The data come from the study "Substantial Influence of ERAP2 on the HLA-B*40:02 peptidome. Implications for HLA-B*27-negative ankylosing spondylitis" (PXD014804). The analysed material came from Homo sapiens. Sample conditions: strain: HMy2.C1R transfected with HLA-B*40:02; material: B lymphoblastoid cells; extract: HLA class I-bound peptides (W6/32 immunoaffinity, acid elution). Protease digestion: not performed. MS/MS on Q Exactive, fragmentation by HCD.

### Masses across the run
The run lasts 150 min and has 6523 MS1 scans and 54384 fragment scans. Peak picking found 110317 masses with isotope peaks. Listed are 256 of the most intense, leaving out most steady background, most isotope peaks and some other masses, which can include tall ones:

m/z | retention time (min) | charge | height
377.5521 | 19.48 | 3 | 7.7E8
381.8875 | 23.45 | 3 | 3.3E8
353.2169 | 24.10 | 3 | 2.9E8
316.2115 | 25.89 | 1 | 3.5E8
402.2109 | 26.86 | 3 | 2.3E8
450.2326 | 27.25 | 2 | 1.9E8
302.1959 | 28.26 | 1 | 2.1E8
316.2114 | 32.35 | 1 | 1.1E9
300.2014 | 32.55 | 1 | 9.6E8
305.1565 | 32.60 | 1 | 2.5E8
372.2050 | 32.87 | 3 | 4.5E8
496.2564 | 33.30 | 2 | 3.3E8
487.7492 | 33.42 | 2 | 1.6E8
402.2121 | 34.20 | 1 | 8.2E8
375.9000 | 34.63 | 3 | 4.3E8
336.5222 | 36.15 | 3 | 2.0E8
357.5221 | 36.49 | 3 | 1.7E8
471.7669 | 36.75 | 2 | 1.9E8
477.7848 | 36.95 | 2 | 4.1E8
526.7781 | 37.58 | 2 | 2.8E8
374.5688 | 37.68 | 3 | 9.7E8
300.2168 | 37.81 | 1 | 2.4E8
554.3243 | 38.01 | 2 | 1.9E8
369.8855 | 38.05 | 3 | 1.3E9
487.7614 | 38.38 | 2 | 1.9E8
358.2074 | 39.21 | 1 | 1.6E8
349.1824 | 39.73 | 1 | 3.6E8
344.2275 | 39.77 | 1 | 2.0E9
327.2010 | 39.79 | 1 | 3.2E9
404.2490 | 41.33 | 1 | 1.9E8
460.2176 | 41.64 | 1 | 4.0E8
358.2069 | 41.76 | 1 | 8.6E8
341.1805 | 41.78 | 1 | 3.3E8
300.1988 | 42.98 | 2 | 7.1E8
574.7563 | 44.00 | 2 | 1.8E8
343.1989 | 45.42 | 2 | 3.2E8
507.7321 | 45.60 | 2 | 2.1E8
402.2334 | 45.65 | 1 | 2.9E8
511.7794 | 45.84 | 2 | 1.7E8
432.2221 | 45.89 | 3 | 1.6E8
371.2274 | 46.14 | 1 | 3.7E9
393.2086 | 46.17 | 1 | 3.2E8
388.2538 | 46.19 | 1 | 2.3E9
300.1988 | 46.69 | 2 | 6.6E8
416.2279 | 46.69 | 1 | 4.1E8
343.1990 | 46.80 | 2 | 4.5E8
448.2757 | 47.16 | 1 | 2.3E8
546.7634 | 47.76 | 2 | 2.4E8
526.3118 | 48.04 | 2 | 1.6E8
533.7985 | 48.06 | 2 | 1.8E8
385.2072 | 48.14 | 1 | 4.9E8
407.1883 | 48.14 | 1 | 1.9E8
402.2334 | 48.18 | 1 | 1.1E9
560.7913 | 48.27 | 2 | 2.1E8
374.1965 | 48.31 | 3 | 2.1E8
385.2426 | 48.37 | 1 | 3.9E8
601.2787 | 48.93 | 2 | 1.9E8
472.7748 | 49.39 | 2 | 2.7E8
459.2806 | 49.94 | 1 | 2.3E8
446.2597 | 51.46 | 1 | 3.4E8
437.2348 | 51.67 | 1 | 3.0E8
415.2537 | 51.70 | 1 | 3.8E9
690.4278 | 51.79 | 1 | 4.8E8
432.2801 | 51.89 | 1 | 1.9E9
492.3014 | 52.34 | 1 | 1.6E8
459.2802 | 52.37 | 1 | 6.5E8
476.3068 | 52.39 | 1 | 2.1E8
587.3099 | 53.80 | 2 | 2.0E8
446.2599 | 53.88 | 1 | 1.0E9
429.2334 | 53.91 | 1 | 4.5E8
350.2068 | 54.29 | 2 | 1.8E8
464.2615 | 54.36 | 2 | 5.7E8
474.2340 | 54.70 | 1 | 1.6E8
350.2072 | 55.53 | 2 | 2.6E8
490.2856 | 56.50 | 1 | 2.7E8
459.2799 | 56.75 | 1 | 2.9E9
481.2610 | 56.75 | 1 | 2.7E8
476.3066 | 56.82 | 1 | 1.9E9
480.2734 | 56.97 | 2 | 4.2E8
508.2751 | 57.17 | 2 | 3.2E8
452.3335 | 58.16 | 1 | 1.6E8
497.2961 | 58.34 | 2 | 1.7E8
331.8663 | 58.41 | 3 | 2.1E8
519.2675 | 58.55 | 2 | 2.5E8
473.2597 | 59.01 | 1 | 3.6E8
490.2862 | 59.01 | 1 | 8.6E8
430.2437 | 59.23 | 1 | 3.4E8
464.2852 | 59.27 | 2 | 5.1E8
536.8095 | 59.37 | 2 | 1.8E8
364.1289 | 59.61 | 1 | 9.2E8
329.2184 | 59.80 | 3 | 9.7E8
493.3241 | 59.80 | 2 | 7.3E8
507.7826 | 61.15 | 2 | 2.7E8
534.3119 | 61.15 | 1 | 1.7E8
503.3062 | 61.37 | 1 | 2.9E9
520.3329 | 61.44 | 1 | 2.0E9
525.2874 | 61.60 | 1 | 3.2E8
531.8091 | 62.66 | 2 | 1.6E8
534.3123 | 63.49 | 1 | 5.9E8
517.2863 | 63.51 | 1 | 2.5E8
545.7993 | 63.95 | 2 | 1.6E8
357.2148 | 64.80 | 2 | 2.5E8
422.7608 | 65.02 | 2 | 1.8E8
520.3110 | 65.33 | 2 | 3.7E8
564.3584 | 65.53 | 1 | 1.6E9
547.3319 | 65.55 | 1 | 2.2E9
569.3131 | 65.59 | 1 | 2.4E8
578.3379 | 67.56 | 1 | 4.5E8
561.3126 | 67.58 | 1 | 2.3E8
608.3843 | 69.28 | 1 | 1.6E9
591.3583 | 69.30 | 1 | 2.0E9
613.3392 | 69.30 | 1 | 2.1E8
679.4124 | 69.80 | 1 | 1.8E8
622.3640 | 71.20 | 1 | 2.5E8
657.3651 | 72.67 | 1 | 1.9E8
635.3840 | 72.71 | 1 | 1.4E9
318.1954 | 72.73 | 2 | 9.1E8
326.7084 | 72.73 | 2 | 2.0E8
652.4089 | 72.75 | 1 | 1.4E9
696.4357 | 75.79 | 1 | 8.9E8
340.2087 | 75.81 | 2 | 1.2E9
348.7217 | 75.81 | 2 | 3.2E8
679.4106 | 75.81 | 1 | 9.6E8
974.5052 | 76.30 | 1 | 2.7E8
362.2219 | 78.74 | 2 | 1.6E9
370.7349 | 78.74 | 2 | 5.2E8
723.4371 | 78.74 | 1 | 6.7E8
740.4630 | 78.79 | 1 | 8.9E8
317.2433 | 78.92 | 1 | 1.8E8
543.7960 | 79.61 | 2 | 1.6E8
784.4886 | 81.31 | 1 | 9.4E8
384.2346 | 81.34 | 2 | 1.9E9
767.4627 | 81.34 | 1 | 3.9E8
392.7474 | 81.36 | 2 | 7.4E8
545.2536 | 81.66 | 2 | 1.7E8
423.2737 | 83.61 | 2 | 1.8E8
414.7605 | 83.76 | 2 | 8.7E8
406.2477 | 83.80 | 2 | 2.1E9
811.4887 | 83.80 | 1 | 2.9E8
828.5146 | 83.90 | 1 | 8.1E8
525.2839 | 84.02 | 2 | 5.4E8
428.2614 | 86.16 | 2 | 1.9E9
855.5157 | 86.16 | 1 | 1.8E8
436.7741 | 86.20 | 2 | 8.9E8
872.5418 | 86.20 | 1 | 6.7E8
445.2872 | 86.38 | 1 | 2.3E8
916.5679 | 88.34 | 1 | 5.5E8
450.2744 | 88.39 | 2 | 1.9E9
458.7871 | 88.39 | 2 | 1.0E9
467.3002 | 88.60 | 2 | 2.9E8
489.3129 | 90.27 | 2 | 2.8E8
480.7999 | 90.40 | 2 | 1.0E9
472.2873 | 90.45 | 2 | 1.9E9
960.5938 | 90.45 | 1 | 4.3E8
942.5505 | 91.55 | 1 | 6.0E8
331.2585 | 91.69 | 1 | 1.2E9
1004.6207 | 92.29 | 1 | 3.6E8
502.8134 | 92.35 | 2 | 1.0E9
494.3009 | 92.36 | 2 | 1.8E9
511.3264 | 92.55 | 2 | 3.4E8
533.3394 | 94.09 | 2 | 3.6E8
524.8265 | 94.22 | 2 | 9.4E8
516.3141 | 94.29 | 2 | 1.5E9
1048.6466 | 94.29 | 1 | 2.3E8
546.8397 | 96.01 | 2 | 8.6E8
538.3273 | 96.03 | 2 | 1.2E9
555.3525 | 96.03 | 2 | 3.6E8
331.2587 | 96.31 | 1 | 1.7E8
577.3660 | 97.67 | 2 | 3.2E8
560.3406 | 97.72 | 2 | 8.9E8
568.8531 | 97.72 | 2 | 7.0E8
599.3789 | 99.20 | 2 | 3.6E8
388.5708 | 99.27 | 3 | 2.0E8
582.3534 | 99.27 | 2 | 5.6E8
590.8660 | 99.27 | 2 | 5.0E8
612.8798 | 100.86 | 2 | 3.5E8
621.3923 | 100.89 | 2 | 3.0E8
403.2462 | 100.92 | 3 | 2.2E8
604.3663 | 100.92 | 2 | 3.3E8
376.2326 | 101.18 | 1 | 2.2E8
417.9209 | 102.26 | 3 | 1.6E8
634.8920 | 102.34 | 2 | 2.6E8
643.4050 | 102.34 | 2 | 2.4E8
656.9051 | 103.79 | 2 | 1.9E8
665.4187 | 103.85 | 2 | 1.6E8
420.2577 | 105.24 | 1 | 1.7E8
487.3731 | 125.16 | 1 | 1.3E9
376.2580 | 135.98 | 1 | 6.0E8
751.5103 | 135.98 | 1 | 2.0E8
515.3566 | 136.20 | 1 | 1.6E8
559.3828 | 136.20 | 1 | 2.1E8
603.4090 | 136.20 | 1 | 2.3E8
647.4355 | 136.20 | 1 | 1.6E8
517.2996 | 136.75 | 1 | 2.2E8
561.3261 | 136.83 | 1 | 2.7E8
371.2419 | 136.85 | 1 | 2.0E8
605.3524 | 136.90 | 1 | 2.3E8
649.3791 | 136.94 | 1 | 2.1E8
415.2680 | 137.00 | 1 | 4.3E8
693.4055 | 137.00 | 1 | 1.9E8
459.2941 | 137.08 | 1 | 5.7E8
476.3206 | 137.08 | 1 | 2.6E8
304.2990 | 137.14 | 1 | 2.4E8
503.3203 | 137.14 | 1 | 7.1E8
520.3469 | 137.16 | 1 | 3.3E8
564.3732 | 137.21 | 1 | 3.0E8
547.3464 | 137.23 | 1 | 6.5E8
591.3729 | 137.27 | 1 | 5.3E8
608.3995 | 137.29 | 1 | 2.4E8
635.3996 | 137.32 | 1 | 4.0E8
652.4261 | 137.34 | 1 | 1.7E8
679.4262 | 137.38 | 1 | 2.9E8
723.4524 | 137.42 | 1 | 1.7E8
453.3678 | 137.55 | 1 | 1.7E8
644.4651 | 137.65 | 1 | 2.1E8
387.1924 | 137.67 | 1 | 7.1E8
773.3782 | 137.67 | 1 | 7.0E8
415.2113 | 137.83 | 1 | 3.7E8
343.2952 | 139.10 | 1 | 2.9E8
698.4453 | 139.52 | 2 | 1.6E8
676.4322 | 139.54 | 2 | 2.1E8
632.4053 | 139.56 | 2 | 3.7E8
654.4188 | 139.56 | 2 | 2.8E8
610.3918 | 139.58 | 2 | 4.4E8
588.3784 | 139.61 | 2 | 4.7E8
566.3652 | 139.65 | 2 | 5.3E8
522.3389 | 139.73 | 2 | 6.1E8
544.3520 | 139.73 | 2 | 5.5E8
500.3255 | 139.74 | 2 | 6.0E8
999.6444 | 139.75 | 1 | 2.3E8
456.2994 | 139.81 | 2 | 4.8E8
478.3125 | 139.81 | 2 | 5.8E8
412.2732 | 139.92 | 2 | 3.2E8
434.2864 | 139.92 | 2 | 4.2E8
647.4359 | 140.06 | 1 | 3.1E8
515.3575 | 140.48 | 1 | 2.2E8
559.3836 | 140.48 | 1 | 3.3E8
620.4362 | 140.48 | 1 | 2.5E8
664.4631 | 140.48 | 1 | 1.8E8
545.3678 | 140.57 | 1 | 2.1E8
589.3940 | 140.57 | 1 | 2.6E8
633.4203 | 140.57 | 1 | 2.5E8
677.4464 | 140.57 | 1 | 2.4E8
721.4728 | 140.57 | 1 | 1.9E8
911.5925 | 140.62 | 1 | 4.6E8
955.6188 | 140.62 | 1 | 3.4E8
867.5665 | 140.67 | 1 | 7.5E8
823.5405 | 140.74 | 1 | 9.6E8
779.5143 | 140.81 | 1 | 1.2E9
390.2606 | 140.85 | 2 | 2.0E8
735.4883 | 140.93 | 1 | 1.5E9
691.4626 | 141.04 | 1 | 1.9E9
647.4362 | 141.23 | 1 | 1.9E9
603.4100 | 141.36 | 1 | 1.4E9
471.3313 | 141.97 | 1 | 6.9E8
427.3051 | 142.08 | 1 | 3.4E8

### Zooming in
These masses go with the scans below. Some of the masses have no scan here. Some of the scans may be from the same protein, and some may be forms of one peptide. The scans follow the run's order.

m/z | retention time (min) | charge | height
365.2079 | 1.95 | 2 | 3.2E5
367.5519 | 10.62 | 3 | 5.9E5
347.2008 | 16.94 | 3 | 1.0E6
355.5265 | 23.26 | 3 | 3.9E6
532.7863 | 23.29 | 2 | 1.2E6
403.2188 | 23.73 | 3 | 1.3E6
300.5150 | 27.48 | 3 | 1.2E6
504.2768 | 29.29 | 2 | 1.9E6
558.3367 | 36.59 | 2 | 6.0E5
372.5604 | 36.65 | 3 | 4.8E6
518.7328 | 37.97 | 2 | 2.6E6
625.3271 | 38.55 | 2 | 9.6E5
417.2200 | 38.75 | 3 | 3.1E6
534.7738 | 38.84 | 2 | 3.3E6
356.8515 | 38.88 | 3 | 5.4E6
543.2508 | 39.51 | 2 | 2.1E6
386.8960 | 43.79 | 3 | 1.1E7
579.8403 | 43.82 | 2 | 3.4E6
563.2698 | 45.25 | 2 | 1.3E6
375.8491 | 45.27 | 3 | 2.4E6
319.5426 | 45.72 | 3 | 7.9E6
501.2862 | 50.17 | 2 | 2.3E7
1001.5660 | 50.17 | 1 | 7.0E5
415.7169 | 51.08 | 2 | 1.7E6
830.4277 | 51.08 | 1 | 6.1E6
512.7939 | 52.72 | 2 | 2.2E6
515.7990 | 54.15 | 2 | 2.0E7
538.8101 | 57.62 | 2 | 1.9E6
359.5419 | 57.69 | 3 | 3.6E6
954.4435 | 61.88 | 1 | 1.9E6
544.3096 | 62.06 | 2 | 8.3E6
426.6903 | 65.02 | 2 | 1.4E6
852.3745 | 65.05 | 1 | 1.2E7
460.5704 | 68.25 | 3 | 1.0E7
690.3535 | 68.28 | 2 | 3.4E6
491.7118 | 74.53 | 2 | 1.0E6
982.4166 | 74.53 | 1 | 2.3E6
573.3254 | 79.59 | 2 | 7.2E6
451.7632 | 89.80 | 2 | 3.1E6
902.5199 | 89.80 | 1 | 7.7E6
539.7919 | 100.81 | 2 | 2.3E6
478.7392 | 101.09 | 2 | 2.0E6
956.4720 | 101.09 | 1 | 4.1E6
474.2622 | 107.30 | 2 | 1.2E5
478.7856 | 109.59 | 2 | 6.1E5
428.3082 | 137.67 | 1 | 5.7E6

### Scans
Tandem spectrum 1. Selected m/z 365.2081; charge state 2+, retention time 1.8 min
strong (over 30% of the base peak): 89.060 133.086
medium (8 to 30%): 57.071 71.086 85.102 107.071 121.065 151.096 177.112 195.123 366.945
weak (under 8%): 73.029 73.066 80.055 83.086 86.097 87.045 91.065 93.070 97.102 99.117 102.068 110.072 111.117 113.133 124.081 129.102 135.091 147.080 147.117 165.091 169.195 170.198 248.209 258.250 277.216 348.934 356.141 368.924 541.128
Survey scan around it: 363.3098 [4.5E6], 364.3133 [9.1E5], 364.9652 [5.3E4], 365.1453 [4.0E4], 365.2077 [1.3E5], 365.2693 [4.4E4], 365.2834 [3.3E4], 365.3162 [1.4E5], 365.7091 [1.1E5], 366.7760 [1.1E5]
Best candidate: none found

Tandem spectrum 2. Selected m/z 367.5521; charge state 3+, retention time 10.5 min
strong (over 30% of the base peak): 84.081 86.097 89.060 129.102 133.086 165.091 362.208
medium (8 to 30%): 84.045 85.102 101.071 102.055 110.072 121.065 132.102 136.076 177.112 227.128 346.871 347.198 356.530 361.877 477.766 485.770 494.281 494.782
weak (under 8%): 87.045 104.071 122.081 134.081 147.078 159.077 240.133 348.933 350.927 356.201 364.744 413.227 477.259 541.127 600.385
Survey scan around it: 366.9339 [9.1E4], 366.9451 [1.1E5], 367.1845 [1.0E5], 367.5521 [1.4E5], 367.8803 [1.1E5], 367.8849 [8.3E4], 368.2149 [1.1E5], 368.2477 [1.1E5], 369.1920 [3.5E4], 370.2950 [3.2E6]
Best candidate: KEDKPRKSL
P(correct): 0.90
From: BRCA1-associated RING domain protein 1 (BARD1, Q99728)
Peaks accounted for: E-H2O immonium at 84.045 | K-NH3 immonium at 84.081 | L/I immonium at 86.097 | E immonium at 102.055 | b2-NH3++ at 121.065 | y1 at 132.102 | b2-H2O at 240.133 | prec-NH3+++ at 361.877 | y6++ at 364.744 | y8-H2O++ at 477.766 | y5 at 600.385

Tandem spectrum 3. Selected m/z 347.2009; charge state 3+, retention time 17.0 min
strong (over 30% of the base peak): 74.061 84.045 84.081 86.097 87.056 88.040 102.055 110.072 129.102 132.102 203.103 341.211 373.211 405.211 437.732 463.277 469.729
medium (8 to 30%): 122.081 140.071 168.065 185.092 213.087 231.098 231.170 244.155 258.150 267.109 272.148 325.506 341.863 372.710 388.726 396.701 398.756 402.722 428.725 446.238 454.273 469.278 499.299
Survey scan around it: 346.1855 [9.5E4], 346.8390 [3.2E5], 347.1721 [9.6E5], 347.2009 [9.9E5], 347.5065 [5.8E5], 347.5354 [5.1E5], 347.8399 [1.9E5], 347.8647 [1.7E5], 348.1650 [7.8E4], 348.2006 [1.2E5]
Best candidate: NEKAKTHVL
P(correct): 0.99
From: Serine/threonine-protein kinase ATR (ATR, Q13535)
Peaks accounted for: T immonium at 74.061 | E-H2O immonium at 84.045 | K-NH3 immonium at 84.081 | L/I immonium at 86.097 | a1 at 87.056 | E immonium at 102.055 | H immonium at 110.072 | y1 at 132.102 | y2 at 231.170 | b7-NH3++ at 396.701 | y7++ at 398.756 | b8-NH3++ at 446.238 | y8-H2O++ at 454.273 | y8++ at 463.277 | y4 at 469.278

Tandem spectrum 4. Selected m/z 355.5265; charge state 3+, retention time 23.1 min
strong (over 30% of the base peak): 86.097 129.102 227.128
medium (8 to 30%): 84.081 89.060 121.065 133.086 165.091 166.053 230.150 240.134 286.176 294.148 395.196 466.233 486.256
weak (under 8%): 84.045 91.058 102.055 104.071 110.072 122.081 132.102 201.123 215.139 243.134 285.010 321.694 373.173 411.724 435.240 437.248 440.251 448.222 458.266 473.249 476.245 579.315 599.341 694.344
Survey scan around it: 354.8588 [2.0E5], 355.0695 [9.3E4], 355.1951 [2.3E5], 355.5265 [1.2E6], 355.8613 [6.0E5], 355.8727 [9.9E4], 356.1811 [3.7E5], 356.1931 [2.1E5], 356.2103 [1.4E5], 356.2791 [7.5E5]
Best candidate: LEKDIATKM[+15.9949]
P(correct): 0.99
From: GATOR2 complex protein MIOS (MIOS, Q9NXC5)
Peaks accounted for: E-H2O immonium at 84.045 | K-NH3 immonium at 84.081 | L/I immonium at 86.097 | E immonium at 102.055 | y1 at 166.053 | a2 at 215.139 | y2-CH4SO at 230.150 | b2 at 243.134 | int. IAT at 286.176 | y2 at 294.148 | int. EKD at 373.173 | y3 at 395.196 | y7++ at 411.724 | y4-H2O at 448.222 | y4 at 466.233 | y8++ at 476.245 | b4 at 486.256 | y5 at 579.315 | b5 at 599.341 | y6 at 694.344

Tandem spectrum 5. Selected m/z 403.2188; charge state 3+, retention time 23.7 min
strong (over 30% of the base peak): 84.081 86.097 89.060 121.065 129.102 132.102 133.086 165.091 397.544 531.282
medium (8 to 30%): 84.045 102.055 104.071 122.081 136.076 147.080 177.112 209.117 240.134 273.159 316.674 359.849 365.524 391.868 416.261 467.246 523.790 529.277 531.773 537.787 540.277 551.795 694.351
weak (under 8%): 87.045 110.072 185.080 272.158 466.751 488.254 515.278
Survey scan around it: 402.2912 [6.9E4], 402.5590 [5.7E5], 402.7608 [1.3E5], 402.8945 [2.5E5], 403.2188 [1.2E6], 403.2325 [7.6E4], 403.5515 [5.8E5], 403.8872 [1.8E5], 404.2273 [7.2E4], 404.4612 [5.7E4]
Best candidate: KEQKYDRQL
P(correct): 0.99
From: NEDD8-activating enzyme E1 regulatory subunit (NAE1, Q13564)
Peaks accounted for: E-H2O immonium at 84.045 | K-NH3 immonium at 84.081 | L/I immonium at 86.097 | E immonium at 102.055 | b2-NH3++ at 121.065 | y1 at 132.102 | Y immonium at 136.076 | b2-H2O at 240.134 | prec-NH3+++ at 397.544 | y3 at 416.261 | y7-H2O++ at 466.751 | y7-NH3++ at 467.246 | y8++ at 540.277 | y5 at 694.351

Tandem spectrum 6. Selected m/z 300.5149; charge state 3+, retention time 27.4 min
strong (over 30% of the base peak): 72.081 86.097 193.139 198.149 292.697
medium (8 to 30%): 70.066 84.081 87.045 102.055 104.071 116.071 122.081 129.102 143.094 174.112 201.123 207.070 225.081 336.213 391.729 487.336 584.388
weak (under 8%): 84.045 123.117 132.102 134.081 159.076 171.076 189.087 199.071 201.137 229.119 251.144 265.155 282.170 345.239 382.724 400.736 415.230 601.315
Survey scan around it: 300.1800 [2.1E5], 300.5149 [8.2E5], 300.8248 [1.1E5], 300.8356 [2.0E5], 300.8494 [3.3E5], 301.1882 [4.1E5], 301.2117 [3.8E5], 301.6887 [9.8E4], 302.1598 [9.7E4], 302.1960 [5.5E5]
Best candidate: VESPARKL
P(correct): 0.99
From: RUN domain-containing protein 1 (RUNDC1, Q96C34)
Peaks accounted for: P immonium at 70.066 | V immonium at 72.081 | E-H2O immonium at 84.045 | K-NH3 immonium at 84.081 | L/I immonium at 86.097 | E immonium at 102.055 | y1 at 132.102 | a2 at 201.123 | b2 at 229.119 | y5++ at 292.697 | y6++ at 336.213 | y7-H2O++ at 391.729 | y7++ at 400.736 | y4 at 487.336 | y5 at 584.388

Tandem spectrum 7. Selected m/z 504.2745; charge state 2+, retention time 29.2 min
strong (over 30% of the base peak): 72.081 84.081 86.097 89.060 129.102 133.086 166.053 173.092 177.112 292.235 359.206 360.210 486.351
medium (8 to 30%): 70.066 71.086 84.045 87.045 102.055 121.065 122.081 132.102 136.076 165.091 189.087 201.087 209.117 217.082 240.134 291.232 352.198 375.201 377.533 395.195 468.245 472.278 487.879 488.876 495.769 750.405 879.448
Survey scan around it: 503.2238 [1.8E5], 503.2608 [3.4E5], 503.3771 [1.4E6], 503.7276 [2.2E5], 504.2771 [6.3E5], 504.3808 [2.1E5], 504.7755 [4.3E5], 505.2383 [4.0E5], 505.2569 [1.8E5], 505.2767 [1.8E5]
Best candidate: KELEITKM[+15.9949]
P(correct): 0.90
From: Golgin subfamily B member 1 (GOLGB1, Q14789)
Peaks accounted for: E-H2O immonium at 84.045 | K-NH3 immonium at 84.081 | L/I immonium at 86.097 | E immonium at 102.055 | y1 at 166.053 | b2-H2O at 240.134 | y3 at 395.195 | prec-CH4SO++ at 472.278 | prec-NH3++ at 495.769 | y6 at 750.405 | y7 at 879.448

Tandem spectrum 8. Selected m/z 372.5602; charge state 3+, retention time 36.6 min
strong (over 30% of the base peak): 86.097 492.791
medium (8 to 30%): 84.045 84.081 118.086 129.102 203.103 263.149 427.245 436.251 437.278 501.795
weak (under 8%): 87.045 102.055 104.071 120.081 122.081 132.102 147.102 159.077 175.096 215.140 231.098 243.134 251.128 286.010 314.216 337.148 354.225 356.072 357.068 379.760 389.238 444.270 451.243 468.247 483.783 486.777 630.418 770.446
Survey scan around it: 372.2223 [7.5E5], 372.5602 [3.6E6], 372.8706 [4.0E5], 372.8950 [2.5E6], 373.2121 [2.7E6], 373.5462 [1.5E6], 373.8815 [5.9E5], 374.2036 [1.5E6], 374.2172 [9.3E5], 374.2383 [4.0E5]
Best candidate: IEDKLKKEL
P(correct): 0.99
From: Golgin subfamily B member 1 (GOLGB1, Q14789)
Peaks accounted for: E-H2O immonium at 84.045 | K-NH3 immonium at 84.081 | L/I immonium at 86.097 | E immonium at 102.055 | y1 at 132.102 | a2 at 215.140 | b2 at 243.134 | y6++ at 379.760 | y3 at 389.238 | y7++ at 437.278 | b4-H2O at 468.247 | b8-H2O++ at 483.783 | b8++ at 492.791 | y8++ at 501.795 | y5 at 630.418

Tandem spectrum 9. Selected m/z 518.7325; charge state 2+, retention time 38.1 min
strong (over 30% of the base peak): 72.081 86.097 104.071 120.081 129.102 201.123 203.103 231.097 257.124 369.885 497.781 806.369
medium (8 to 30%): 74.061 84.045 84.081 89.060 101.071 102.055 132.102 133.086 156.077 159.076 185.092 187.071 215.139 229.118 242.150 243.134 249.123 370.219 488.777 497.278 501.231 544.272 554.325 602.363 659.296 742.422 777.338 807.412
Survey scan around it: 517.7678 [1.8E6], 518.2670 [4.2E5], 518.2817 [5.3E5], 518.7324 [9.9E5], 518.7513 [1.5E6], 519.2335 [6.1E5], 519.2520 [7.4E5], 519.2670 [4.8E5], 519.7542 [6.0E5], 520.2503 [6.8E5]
Best candidate: TEFDSTVTH
P(correct): 0.99
From: BRCA1-associated RING domain protein 1 (BARD1, Q99728)
Peaks accounted for: V immonium at 72.081 | a1 at 74.061 | E-H2O immonium at 84.045 | E immonium at 102.055 | F immonium at 120.081 | y1 at 156.077 | a2 at 203.103 | b2 at 231.097 | y2 at 257.124 | y5 at 544.272 | y6 at 659.296 | y7 at 806.369

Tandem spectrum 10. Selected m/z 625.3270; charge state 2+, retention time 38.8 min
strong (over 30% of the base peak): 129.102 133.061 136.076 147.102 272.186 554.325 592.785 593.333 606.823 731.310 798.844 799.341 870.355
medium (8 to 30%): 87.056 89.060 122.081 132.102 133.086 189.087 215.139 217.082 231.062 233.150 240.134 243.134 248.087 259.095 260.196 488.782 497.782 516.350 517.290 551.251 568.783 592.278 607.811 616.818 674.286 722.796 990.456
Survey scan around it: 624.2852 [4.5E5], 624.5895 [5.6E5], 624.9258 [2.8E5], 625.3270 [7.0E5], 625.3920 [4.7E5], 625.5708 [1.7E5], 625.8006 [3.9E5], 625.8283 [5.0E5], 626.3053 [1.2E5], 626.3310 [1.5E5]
Best candidate: SEM[+15.9949]EQLKQKL
P(correct): 0.85
From: SHC SH2 domain-binding protein 1 (SHCBP1, Q8NEM2)
Peaks accounted for: y1 at 132.102 | a2 at 189.087 | b2 at 217.082 | y2 at 260.196 | y4 at 516.350 | y8++ at 517.290 | prec-NH3++ at 616.818 | b8 at 990.456

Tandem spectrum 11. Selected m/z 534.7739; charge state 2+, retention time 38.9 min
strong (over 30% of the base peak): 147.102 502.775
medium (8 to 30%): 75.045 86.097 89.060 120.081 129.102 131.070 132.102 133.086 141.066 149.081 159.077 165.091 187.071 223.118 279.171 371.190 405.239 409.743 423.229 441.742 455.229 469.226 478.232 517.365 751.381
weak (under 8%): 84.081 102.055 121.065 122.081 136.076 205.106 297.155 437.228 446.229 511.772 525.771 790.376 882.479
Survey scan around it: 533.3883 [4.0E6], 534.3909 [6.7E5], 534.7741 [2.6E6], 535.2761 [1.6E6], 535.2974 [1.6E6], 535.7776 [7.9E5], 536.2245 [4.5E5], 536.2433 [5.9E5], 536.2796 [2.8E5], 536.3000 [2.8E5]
Best candidate: GEAKKM[+15.9949]EFL
P(correct): 0.90
From: Integrator complex subunit 11 (INTS11, Q5TA45)
Peaks accounted for: K-NH3 immonium at 84.081 | L/I immonium at 86.097 | E immonium at 102.055 | F immonium at 120.081 | y1 at 132.102 | a2 at 159.077 | b2 at 187.071 | y2 at 279.171 | y7-CH4SO++ at 409.743 | y7++ at 441.742 | b8++ at 469.226 | prec-CH4SO++ at 502.775 | prec-H2O++ at 525.771 | b7 at 790.376 | y7 at 882.479

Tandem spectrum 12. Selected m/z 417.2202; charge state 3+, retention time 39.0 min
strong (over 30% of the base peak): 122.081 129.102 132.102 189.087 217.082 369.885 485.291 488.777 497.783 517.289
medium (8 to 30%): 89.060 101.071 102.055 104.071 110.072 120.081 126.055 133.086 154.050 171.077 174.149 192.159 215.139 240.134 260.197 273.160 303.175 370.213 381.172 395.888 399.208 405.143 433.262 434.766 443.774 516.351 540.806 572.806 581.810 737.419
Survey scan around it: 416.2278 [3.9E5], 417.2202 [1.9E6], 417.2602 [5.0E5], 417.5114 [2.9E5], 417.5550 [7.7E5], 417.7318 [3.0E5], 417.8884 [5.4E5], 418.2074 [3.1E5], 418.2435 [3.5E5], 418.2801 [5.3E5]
The same neutral mass as scan 10, at another charge and at about the same time. The peaks in common include scan 10's b2, y1, y2, y4 and y8++.
Best candidate: SEM[+15.9949]EQLKQKL
P(correct): 0.70
Other candidates: SEM[+15.9949]EQLKKQI - 0.30
The evidence is split between these peptides.
From: SHC SH2 domain-binding protein 1 (SHCBP1, Q8NEM2), if the peptide is right
Peaks accounted for, taking the likeliest candidate: Q immonium at 101.071 | E immonium at 102.055 | y1 at 132.102 | a2 at 189.087 | b2 at 217.082 | y2 at 260.197 | prec-CH4SO+++ at 395.888 | int. M[+15.9949]EQ at 405.143 | y7-H2O++ at 434.766 | y7++ at 443.774 | y8-CH4SO++ at 485.291 | y4 at 516.351 | y8++ at 517.289 | y9-H2O++ at 572.806 | y9++ at 581.810

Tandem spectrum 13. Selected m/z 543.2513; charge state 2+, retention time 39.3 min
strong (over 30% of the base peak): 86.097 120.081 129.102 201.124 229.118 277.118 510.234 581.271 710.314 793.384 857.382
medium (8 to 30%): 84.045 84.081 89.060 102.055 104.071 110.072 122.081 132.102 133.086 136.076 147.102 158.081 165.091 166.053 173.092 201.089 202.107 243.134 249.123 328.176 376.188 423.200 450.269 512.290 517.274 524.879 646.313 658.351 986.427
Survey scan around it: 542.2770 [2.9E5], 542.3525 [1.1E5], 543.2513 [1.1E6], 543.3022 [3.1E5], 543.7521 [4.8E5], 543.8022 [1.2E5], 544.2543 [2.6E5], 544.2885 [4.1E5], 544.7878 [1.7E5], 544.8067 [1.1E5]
Best candidate: VEFEASTRM[+15.9949]
P(correct): 0.99
From: Mitochondrial import receptor subunit TOM40 homolog (TOMM40, O96008)
Peaks accounted for: E-H2O immonium at 84.045 | E immonium at 102.055 | F immonium at 120.081 | y1 at 166.053 | int. EA-CO at 173.092 | int. EA at 201.089 | a2 at 201.124 | b2 at 229.118 | int. EF-CO at 249.123 | int. EF at 277.118 | b3 at 376.188 | y3 at 423.200 | y4 at 510.234 | y5-CH4SO at 517.274 | y5 at 581.271 | y6-CH4SO at 646.313 | y6 at 710.314 | y7-CH4SO at 793.384 | y7 at 857.382 | y8 at 986.427

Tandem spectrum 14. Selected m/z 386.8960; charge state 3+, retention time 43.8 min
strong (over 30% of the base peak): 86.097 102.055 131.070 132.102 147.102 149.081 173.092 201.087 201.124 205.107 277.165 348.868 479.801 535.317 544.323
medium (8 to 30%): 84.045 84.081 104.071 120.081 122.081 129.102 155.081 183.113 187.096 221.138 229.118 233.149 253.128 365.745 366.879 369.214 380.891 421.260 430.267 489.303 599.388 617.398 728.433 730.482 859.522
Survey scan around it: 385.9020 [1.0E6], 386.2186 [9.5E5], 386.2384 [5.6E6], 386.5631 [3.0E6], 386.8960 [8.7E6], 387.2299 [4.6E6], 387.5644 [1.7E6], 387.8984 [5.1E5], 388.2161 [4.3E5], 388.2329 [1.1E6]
Best candidate: AEVELKKGATL
P(correct): 0.99
From: Pyruvate kinase PKM (PKM, P14618)
Peaks accounted for: E-H2O immonium at 84.045 | K-NH3 immonium at 84.081 | L/I immonium at 86.097 | E immonium at 102.055 | y1 at 132.102 | a2 at 173.092 | b2 at 201.087 | int. EV-CO at 201.124 | int. EV at 229.118 | y2 at 233.149 | y7++ at 365.745 | prec-H2O+++ at 380.891 | y8-H2O++ at 421.260 | y8++ at 430.267 | y9++ at 479.801 | y5 at 489.303 | y10-H2O++ at 535.317 | y10++ at 544.323 | y6-H2O at 599.388 | y6 at 617.398 | y7 at 730.482 | y8 at 859.522

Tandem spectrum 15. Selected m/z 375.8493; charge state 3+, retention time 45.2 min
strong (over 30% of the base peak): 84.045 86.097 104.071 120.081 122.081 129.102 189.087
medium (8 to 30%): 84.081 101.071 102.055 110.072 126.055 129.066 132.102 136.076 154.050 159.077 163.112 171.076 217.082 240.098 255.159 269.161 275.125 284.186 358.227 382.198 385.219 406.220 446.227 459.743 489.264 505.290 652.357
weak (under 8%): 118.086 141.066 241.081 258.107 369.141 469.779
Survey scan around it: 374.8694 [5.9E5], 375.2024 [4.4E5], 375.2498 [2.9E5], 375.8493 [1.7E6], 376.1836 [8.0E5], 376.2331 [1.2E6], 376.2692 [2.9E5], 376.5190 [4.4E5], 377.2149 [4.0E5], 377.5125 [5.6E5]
Best candidate: SEEQFVHHI
P(correct): 0.99
From: RE1-silencing transcription factor (REST, Q13127)
Peaks accounted for: E-H2O immonium at 84.045 | L/I immonium at 86.097 | Q immonium at 101.071 | E immonium at 102.055 | H immonium at 110.072 | F immonium at 120.081 | y1 at 132.102 | a2 at 189.087 | b2 at 217.082 | int. EQ-H2O at 240.098 | int. EQ at 258.107 | y2 at 269.161 | int. HH at 275.125 | y6-NH3++ at 382.198 | y3 at 406.220 | y7-H2O++ at 446.227 | y4 at 505.290 | y5 at 652.357

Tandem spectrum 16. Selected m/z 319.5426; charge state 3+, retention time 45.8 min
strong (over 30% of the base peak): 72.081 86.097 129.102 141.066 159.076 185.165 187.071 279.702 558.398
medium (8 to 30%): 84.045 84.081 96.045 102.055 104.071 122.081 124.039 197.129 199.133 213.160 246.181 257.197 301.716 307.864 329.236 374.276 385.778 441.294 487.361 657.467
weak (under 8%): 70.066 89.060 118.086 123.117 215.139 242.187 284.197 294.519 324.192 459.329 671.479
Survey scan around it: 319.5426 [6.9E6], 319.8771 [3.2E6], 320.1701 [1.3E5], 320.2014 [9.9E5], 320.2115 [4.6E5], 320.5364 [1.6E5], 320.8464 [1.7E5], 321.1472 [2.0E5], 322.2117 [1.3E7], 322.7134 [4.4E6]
Best candidate: GELVALKKV
P(correct): 0.60
Other candidates: GELVAIKKV - 0.35
The sequence fits with Ile and with Leu.
From: Cyclin-dependent kinase 12 (CDK12, Q9NYV4) (or a close relative)
Peaks accounted for, taking the likeliest candidate: V immonium at 72.081 | E-H2O immonium at 84.045 | K-NH3 immonium at 84.081 | L/I immonium at 86.097 | E immonium at 102.055 | y1 at 118.086 | a2 at 159.076 | int. LV-CO at 185.165 | b2 at 187.071 | int. LV at 213.160 | int. LK at 242.187 | y2 at 246.181 | int. KK at 257.197 | y5++ at 279.702 | int. LVA at 284.197 | y6++ at 329.236 | y3 at 374.276 | y7++ at 385.778 | y8-H2O++ at 441.294 | y4 at 487.361 | y5 at 558.398 | y6 at 657.467

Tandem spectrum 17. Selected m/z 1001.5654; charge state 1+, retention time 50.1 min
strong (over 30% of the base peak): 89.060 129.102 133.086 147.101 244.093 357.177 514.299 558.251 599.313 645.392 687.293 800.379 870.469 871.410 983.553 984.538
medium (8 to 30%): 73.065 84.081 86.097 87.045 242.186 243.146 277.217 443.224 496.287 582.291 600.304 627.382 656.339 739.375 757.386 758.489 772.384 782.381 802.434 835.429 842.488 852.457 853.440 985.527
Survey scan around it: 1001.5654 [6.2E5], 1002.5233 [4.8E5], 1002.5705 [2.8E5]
Best candidate: NEIKNGTIL
P(correct): 0.99
From: Engulfment and cell motility protein 1 (ELMO1, Q92556)
Peaks accounted for: K-NH3 immonium at 84.081 | L/I immonium at 86.097 | int. IK at 242.186 | int. KN at 243.146 | b2 at 244.093 | b3 at 357.177 | b5-NH3 at 582.291 | b5 at 599.313 | y6-H2O at 627.382 | y6 at 645.392 | b6 at 656.339 | b7-H2O at 739.375 | b7 at 757.386 | b8-H2O at 852.457 | b8-NH3 at 853.440 | b8 at 870.469 | prec-H2O at 983.553 | prec-NH3 at 984.538

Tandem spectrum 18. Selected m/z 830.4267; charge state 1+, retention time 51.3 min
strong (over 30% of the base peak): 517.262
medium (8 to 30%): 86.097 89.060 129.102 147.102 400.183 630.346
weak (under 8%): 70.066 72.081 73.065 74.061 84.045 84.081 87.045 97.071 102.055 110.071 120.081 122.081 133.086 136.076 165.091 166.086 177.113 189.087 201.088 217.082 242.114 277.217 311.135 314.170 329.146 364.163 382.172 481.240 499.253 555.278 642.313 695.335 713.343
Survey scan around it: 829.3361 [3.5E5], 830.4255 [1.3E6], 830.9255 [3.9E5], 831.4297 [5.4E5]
Best candidate: AELPGSSAV
P(correct): 0.99
From: Raftlin (RFTN1, Q14699)
Peaks accounted for: P immonium at 70.066 | V immonium at 72.081 | E-H2O immonium at 84.045 | L/I immonium at 86.097 | E immonium at 102.055 | b2 at 201.088 | int. PGS at 242.114 | b3 at 314.170 | int. PGSS at 329.146 | int. PGSSA at 400.183 | y6-H2O at 499.253 | y6 at 517.262 | b6 at 555.278 | y7 at 630.346 | b7 at 642.313 | b8-H2O at 695.335 | b8 at 713.343

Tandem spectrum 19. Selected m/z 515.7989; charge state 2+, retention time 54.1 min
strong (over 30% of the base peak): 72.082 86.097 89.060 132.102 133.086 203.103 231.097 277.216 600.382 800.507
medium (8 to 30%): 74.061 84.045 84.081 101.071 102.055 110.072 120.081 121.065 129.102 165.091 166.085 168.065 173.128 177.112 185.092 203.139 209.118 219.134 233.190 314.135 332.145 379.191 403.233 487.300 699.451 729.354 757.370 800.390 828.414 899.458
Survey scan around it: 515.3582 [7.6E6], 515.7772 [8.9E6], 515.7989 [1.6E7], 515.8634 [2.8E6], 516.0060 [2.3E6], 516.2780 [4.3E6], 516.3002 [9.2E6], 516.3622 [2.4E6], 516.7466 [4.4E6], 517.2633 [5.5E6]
Best candidate: TETVLRQAI
P(correct): 0.99
From: Elongation factor 2 (EEF2, P13639)
Peaks accounted for: V immonium at 72.082 | a1 at 74.061 | E-H2O immonium at 84.045 | L/I immonium at 86.097 | Q immonium at 101.071 | E immonium at 102.055 | y1 at 132.102 | a2 at 203.103 | y2 at 203.139 | b2 at 231.097 | b3-H2O at 314.135 | b3 at 332.145 | y4 at 487.300 | y5 at 600.382 | y6 at 699.451 | y7 at 800.507

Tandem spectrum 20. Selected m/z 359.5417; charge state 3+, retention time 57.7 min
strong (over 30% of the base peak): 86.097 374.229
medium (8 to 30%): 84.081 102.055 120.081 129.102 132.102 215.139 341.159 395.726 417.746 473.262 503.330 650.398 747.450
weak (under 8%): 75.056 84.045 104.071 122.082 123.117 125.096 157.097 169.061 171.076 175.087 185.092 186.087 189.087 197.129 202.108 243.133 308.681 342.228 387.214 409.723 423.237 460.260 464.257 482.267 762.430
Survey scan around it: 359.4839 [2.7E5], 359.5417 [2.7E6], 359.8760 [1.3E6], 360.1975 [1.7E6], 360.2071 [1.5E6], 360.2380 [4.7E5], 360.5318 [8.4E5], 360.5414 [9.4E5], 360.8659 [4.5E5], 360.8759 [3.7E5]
Best candidate: LESPFSRKL
P(correct): 0.99
From: Neuroepithelial cell-transforming gene 1 protein (NET1, Q7Z628) (or a close relative)
Peaks accounted for: E-H2O immonium at 84.045 | K-NH3 immonium at 84.081 | L/I immonium at 86.097 | E immonium at 102.055 | F immonium at 120.081 | y1 at 132.102 | int. SP-CO at 157.097 | int. SP at 185.092 | a2 at 215.139 | b2 at 243.133 | y6++ at 374.229 | y7++ at 417.746 | b8-H2O++ at 464.257 | b8++ at 473.262 | y8++ at 482.267 | y4 at 503.330 | y5 at 650.398 | y6 at 747.450

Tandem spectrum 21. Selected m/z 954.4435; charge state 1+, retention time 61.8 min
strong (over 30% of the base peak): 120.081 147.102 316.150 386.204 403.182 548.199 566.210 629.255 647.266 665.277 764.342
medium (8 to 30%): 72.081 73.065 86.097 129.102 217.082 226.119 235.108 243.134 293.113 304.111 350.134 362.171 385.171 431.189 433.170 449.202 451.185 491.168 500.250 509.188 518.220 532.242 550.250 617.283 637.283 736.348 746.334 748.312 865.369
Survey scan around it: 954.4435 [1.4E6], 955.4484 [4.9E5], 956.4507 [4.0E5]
Best candidate: VDFSSEVTA
P(correct): 0.98
From: Elongation factor 2 (EEF2, P13639)
Peaks accounted for: V immonium at 72.081 | F immonium at 120.081 | int. SEV at 316.150 | int. DFS at 350.134 | b3 at 362.171 | int. SSEV at 403.182 | b4-H2O at 431.189 | b4 at 449.202 | int. FSSE at 451.185 | b5-H2O at 518.220 | a6 at 637.283 | b6-H2O at 647.266 | b6 at 665.277 | a7 at 736.348 | b7-H2O at 746.334 | b7 at 764.342

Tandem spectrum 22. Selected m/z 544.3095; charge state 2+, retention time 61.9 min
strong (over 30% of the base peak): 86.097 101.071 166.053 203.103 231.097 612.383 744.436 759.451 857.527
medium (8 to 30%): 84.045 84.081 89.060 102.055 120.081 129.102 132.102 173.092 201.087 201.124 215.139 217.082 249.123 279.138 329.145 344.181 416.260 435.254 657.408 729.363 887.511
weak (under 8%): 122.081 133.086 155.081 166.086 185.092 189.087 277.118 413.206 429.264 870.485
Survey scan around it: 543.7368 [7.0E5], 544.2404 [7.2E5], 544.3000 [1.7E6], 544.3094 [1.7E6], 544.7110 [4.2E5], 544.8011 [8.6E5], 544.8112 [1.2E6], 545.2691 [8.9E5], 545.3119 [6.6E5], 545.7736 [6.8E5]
Best candidate: TEISLQQRL
P(correct): 0.90
Other candidates: TELSVRAKPS - 0.10
The evidence is split between these peptides.
From: Nuclear pore complex protein Nup155 (NUP155, O75694)
Peaks accounted for, taking the likeliest candidate: E-H2O immonium at 84.045 | L/I immonium at 86.097 | Q immonium at 101.071 | E immonium at 102.055 | y1 at 132.102 | int. IS at 201.124 | a2 at 203.103 | b2 at 231.097 | b3 at 344.181 | b4-H2O at 413.206 | y3 at 416.260 | y7++ at 429.264 | y5 at 657.408 | y6 at 744.436 | y7 at 857.527

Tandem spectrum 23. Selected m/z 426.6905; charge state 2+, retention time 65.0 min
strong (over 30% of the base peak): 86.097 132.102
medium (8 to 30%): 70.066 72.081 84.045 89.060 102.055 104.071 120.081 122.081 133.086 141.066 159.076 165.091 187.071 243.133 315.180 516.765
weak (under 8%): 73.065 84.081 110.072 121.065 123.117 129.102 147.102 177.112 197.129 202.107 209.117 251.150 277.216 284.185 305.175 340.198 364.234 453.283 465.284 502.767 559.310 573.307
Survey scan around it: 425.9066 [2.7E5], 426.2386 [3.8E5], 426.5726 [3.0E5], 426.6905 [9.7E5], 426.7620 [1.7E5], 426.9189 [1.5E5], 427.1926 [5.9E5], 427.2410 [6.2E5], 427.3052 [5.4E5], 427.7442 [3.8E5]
Best candidate: GEGGSFGEL
P(correct): 0.75
From: cAMP-dependent protein kinase type I-alpha regulatory subunit (PRKAR1A, P10644), if the peptide is right
Peaks accounted for: E-H2O immonium at 84.045 | L/I immonium at 86.097 | E immonium at 102.055 | F immonium at 120.081 | y1 at 132.102 | a2 at 159.076 | b2 at 187.071 | y2-H2O at 243.133

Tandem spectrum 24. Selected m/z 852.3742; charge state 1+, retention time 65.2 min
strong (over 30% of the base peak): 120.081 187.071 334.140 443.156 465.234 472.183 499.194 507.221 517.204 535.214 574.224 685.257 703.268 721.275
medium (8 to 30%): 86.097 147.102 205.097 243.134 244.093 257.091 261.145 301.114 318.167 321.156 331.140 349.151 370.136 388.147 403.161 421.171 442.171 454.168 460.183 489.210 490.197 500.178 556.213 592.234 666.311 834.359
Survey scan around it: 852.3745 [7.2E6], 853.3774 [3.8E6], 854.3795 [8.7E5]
Best candidate: GEGGSFGEL
P(correct): 0.99
From: cAMP-dependent protein kinase type I-alpha regulatory subunit (PRKAR1A, P10644)
Peaks accounted for: L/I immonium at 86.097 | F immonium at 120.081 | b2 at 187.071 | int. FG at 205.097 | y2-H2O at 243.134 | b3 at 244.093 | y2 at 261.145 | b4 at 301.114 | y3 at 318.167 | int. FGE at 334.140 | int. GGSF at 349.151 | b5-H2O at 370.136 | b5 at 388.147 | int. SFGE at 421.171 | y4 at 465.234 | a6 at 507.221 | b6-H2O at 517.204 | b6 at 535.214 | b7-H2O at 574.224 | b7 at 592.234 | y7 at 666.311 | b8-H2O at 703.268 | b8 at 721.275 | prec-H2O at 834.359

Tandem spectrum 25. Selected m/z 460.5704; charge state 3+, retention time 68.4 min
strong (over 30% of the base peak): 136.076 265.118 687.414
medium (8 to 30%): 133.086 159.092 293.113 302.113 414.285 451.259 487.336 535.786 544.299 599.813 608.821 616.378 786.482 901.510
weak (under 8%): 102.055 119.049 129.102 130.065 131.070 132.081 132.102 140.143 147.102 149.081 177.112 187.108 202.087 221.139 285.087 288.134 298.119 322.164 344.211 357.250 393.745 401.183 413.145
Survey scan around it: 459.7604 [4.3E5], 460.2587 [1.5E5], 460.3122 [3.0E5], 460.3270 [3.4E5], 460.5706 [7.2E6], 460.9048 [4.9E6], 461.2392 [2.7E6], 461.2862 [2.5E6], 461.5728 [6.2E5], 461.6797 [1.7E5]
Best candidate: YEWDVAEARKI
P(correct): 0.99
From: Elongation factor 2 (EEF2, P13639)
Peaks accounted for: E immonium at 102.055 | y1 at 132.102 | Y immonium at 136.076 | W immonium at 159.092 | a2 at 265.118 | b2 at 293.113 | int. WD at 302.113 | y6++ at 344.211 | y7++ at 393.745 | int. WDV at 401.183 | y8++ at 451.259 | y4 at 487.336 | y9-NH3++ at 535.786 | y9++ at 544.299 | y10-H2O++ at 599.813 | y10++ at 608.821 | y5 at 616.378 | y6 at 687.414 | y7 at 786.482 | y8 at 901.510

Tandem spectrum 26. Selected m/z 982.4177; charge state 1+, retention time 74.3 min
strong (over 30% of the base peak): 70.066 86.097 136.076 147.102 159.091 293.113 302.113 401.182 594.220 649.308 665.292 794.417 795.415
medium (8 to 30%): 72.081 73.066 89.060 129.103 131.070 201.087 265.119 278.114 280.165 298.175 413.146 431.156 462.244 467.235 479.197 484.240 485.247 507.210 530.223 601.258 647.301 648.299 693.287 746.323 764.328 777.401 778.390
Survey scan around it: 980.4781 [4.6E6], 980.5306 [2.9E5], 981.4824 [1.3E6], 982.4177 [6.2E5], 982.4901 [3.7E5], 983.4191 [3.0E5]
Best candidate: YEWDVAEA
P(correct): 0.99
From: Elongation factor 2 (EEF2, P13639)
Peaks accounted for: V immonium at 72.081 | Y immonium at 136.076 | W immonium at 159.091 | y2-H2O at 201.087 | a2 at 265.119 | b2 at 293.113 | int. WDV at 401.182 | int. EWD-H2O at 413.146 | int. EWD at 431.156 | b3 at 479.197 | int. EWDV at 530.223 | b4 at 594.220 | a5 at 665.292 | b5 at 693.287 | b6-H2O at 746.323 | b6 at 764.328

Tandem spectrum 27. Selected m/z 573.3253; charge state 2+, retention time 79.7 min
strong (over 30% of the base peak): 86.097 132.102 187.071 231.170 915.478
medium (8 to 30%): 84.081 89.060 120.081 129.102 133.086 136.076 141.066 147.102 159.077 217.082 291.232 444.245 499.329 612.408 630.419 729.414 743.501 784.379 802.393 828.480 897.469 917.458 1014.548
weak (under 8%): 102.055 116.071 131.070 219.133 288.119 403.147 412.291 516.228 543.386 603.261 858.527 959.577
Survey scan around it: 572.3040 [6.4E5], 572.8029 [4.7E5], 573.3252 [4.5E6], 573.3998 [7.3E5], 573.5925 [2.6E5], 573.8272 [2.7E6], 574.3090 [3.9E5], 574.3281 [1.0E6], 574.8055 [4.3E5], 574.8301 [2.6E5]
Best candidate: GETDLSKALVL
P(correct): 0.99
From: Inositol monophosphatase 2 (IMPA2, O14732)
Peaks accounted for: K-NH3 immonium at 84.081 | L/I immonium at 86.097 | E immonium at 102.055 | y1 at 132.102 | a2 at 159.077 | b2 at 187.071 | int. TD at 217.082 | y2 at 231.170 | b3 at 288.119 | b4 at 403.147 | int. KALV at 412.291 | int. DLSK at 444.245 | b5 at 516.228 | y5 at 543.386 | b6 at 603.261 | y6-H2O at 612.408 | y6 at 630.419 | y7 at 743.501 | b8-H2O at 784.379 | b8 at 802.393 | y8 at 858.527 | b9-H2O at 897.469 | b9 at 915.478 | y9 at 959.577 | b10 at 1014.548

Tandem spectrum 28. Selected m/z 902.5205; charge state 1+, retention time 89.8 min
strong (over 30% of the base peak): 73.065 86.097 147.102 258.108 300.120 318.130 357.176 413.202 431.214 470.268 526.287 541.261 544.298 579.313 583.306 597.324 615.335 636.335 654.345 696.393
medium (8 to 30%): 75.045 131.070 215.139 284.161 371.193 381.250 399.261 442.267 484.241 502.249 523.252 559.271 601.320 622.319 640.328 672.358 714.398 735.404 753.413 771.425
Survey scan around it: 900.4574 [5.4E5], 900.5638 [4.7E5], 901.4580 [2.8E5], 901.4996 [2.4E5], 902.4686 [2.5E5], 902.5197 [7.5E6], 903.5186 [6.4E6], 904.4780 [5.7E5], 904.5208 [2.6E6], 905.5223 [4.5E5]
Best candidate: SETILAVGL
P(correct): 0.99
From: Nuclear pore complex protein Nup155 (NUP155, O75694)
Peaks accounted for: L/I immonium at 86.097 | int. TI at 215.139 | b3 at 318.130 | int. TILA at 399.261 | b4-H2O at 413.202 | b4 at 431.214 | b5-H2O at 526.287 | b5 at 544.298 | b6-H2O at 597.324 | b6 at 615.335 | b7-H2O at 696.393 | b7 at 714.398 | b8-H2O at 753.413 | b8 at 771.425

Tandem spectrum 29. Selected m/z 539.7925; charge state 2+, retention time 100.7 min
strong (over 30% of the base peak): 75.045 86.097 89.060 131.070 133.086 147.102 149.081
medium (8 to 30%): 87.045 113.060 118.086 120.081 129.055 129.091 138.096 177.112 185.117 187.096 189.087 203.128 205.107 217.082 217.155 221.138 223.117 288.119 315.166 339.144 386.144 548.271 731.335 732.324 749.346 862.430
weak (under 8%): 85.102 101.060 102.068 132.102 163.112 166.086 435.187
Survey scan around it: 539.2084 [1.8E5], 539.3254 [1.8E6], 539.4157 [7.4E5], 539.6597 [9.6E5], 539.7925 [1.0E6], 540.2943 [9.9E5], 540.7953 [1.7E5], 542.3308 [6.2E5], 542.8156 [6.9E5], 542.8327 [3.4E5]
Best candidate: SEAFLSNLVV
P(correct): 0.99
From: 26S proteasome non-ATPase regulatory subunit 12 (PSMD12, O00232)
Peaks accounted for: L/I immonium at 86.097 | y1 at 118.086 | F immonium at 120.081 | a2 at 189.087 | b2 at 217.082 | y2 at 217.155 | b3 at 288.119 | int. LSN at 315.166 | b4 at 435.187 | b5 at 548.271 | b7-H2O at 731.335 | b7-NH3 at 732.324 | b7 at 749.346 | b8 at 862.430

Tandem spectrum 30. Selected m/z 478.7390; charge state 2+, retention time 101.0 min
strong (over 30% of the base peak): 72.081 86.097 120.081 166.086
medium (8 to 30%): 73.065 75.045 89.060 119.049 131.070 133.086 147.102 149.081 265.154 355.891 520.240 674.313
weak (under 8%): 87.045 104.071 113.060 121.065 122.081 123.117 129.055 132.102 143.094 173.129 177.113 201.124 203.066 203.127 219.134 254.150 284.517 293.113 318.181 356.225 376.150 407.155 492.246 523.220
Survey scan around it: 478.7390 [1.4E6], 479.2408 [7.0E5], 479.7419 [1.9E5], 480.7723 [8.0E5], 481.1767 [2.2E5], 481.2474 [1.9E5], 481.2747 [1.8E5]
Best candidate: SDFGLATVF
P(correct): 0.99
From: Serine/threonine-protein kinase Chk1 (CHEK1, O14757)
Peaks accounted for: V immonium at 72.081 | L/I immonium at 86.097 | F immonium at 120.081 | y1 at 166.086 | int. TV-CO at 173.129 | int. TV at 201.124 | b2 at 203.066 | y2 at 265.154 | int. FGL at 318.181 | b4 at 407.155 | a5 at 492.246 | b5 at 520.240 | b7-H2O at 674.313

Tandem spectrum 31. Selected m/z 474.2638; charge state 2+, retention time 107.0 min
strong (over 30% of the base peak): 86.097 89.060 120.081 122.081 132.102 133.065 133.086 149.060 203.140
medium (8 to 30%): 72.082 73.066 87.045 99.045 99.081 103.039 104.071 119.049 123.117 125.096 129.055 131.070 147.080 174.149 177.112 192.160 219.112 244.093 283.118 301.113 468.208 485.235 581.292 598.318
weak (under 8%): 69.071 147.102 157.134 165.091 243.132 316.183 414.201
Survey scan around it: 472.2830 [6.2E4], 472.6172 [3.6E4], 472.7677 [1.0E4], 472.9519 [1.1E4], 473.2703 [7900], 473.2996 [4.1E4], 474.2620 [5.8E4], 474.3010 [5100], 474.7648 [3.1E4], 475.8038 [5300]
Best candidate: NEGIAIFAL
P(correct): 0.98
From: Dolichyl-diphosphooligosaccharide--protein glycosyltransferase subunit STT3B (STT3B, Q8TCJ2)
Peaks accounted for: L/I immonium at 86.097 | F immonium at 120.081 | y1 at 132.102 | y2 at 203.140 | b2 at 244.093 | b3 at 301.113 | b4 at 414.201 | b5-NH3 at 468.208 | b5 at 485.235 | b6-NH3 at 581.292 | b6 at 598.318

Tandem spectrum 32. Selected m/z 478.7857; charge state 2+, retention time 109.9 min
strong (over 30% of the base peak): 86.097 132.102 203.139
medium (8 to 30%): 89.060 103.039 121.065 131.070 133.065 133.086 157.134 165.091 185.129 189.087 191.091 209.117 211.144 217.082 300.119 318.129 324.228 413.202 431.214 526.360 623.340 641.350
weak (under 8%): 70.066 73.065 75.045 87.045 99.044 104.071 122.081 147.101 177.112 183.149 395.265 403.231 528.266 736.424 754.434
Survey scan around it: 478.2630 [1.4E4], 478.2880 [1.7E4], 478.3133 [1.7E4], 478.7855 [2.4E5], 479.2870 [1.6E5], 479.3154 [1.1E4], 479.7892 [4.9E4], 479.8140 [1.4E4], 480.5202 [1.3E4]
Best candidate: SETLPLLAL
P(correct): 0.99
From: Actin-related protein 2/3 complex subunit 1B (ARPC1B, O15143)
Peaks accounted for: P immonium at 70.066 | L/I immonium at 86.097 | y1 at 132.102 | int. LP-CO at 183.149 | y2-H2O at 185.129 | a2 at 189.087 | y2 at 203.139 | int. LP at 211.144 | b2 at 217.082 | b3-H2O at 300.119 | b3 at 318.129 | int. LPL at 324.228 | int. PLLA at 395.265 | b4-H2O at 413.202 | b4 at 431.214 | y5 at 526.360 | b5 at 528.266 | b6-H2O at 623.340 | b6 at 641.350 | b7-H2O at 736.424 | b7 at 754.434

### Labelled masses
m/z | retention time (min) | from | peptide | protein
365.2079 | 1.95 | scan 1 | unknown | -
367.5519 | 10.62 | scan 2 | KEDKPRKSL | BARD1
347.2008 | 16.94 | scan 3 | NEKAKTHVL | ATR
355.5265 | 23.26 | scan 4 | LEKDIATKM[+15.9949] | MIOS
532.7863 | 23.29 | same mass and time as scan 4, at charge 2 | LEKDIATKM[+15.9949] | MIOS
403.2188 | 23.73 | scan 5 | KEQKYDRQL | NAE1
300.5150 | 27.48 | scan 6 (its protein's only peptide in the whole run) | VESPARKL | RUNDC1 (rests on one peptide)
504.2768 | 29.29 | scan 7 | KELEITKM[+15.9949] | GOLGB1
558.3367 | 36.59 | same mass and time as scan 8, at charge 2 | IEDKLKKEL | GOLGB1
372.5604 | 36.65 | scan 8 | IEDKLKKEL | GOLGB1
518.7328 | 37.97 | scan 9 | TEFDSTVTH | BARD1
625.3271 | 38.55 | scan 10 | SEM[+15.9949]EQLKQKL | SHCBP1
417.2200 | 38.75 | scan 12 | SEM[+15.9949]EQLKQKL (uncertain) | SHCBP1, if the peptide is right
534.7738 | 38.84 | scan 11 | GEAKKM[+15.9949]EFL | INTS11
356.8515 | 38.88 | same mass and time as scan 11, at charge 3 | GEAKKM[+15.9949]EFL | INTS11
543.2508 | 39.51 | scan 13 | VEFEASTRM[+15.9949] | TOMM40
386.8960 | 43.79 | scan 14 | AEVELKKGATL | PKM
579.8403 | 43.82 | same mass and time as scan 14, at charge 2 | AEVELKKGATL | PKM
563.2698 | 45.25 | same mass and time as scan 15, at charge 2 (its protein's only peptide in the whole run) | SEEQFVHHI | REST (rests on one peptide)
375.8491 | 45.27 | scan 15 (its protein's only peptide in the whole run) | SEEQFVHHI | REST (rests on one peptide)
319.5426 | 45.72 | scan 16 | GELVALKKV (I or L uncertain) | CDK12 (or a close relative)
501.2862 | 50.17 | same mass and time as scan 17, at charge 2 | NEIKNGTIL | ELMO1
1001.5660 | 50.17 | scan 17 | NEIKNGTIL | ELMO1
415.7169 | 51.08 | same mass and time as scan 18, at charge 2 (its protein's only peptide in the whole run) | AELPGSSAV | RFTN1 (rests on one peptide)
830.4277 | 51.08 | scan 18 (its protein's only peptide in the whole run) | AELPGSSAV | RFTN1 (rests on one peptide)
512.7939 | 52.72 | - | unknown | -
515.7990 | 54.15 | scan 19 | TETVLRQAI | EEF2
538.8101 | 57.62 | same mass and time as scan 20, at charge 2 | LESPFSRKL | NET1 (or a close relative)
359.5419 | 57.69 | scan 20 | LESPFSRKL | NET1 (or a close relative)
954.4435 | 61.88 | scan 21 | VDFSSEVTA | EEF2
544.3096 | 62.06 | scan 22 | TEISLQQRL | NUP155
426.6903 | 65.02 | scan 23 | GEGGSFGEL (uncertain) | PRKAR1A, if the peptide is right
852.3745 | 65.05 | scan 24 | GEGGSFGEL | PRKAR1A
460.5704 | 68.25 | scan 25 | YEWDVAEARKI | EEF2
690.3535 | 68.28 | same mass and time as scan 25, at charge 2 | YEWDVAEARKI | EEF2
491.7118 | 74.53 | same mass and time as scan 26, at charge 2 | YEWDVAEA | EEF2
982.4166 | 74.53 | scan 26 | YEWDVAEA | EEF2
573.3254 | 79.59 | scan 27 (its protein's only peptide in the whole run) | GETDLSKALVL | IMPA2 (rests on one peptide)
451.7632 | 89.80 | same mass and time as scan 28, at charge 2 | SETILAVGL | NUP155
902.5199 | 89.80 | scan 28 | SETILAVGL | NUP155
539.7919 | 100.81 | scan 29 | SEAFLSNLVV | PSMD12
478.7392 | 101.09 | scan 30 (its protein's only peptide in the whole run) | SDFGLATVF | CHEK1 (rests on one peptide)
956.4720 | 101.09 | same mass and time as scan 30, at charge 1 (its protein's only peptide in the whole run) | SDFGLATVF | CHEK1 (rests on one peptide)
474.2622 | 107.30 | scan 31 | NEGIAIFAL | STT3B
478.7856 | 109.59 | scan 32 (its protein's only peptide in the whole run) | SETLPLLAL | ARPC1B (rests on one peptide)
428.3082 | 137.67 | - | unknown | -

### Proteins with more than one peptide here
- Scans 2 and 9: 2 peptides of BRCA1-associated RING domain protein 1 (BARD1, Q99728). These scans cover residues 124-132 and 598-606 of its 777 residues.
- Scans 7 and 8: 2 peptides of Golgin subfamily B member 1 (GOLGB1, Q14789). These scans cover residues 871-878 and 2676-2684 of its 3259 residues.
- Scans 19, 21, 25 and 26: 4 peptides of Elongation factor 2 (EEF2, P13639). These scans cover residues 109-117, 139-147 and 639-649 of its 858 residues.
- Scans 22 and 28: 2 peptides of Nuclear pore complex protein Nup155 (NUP155, O75694). These scans cover residues 141-149 and 1107-1115 of its 1391 residues.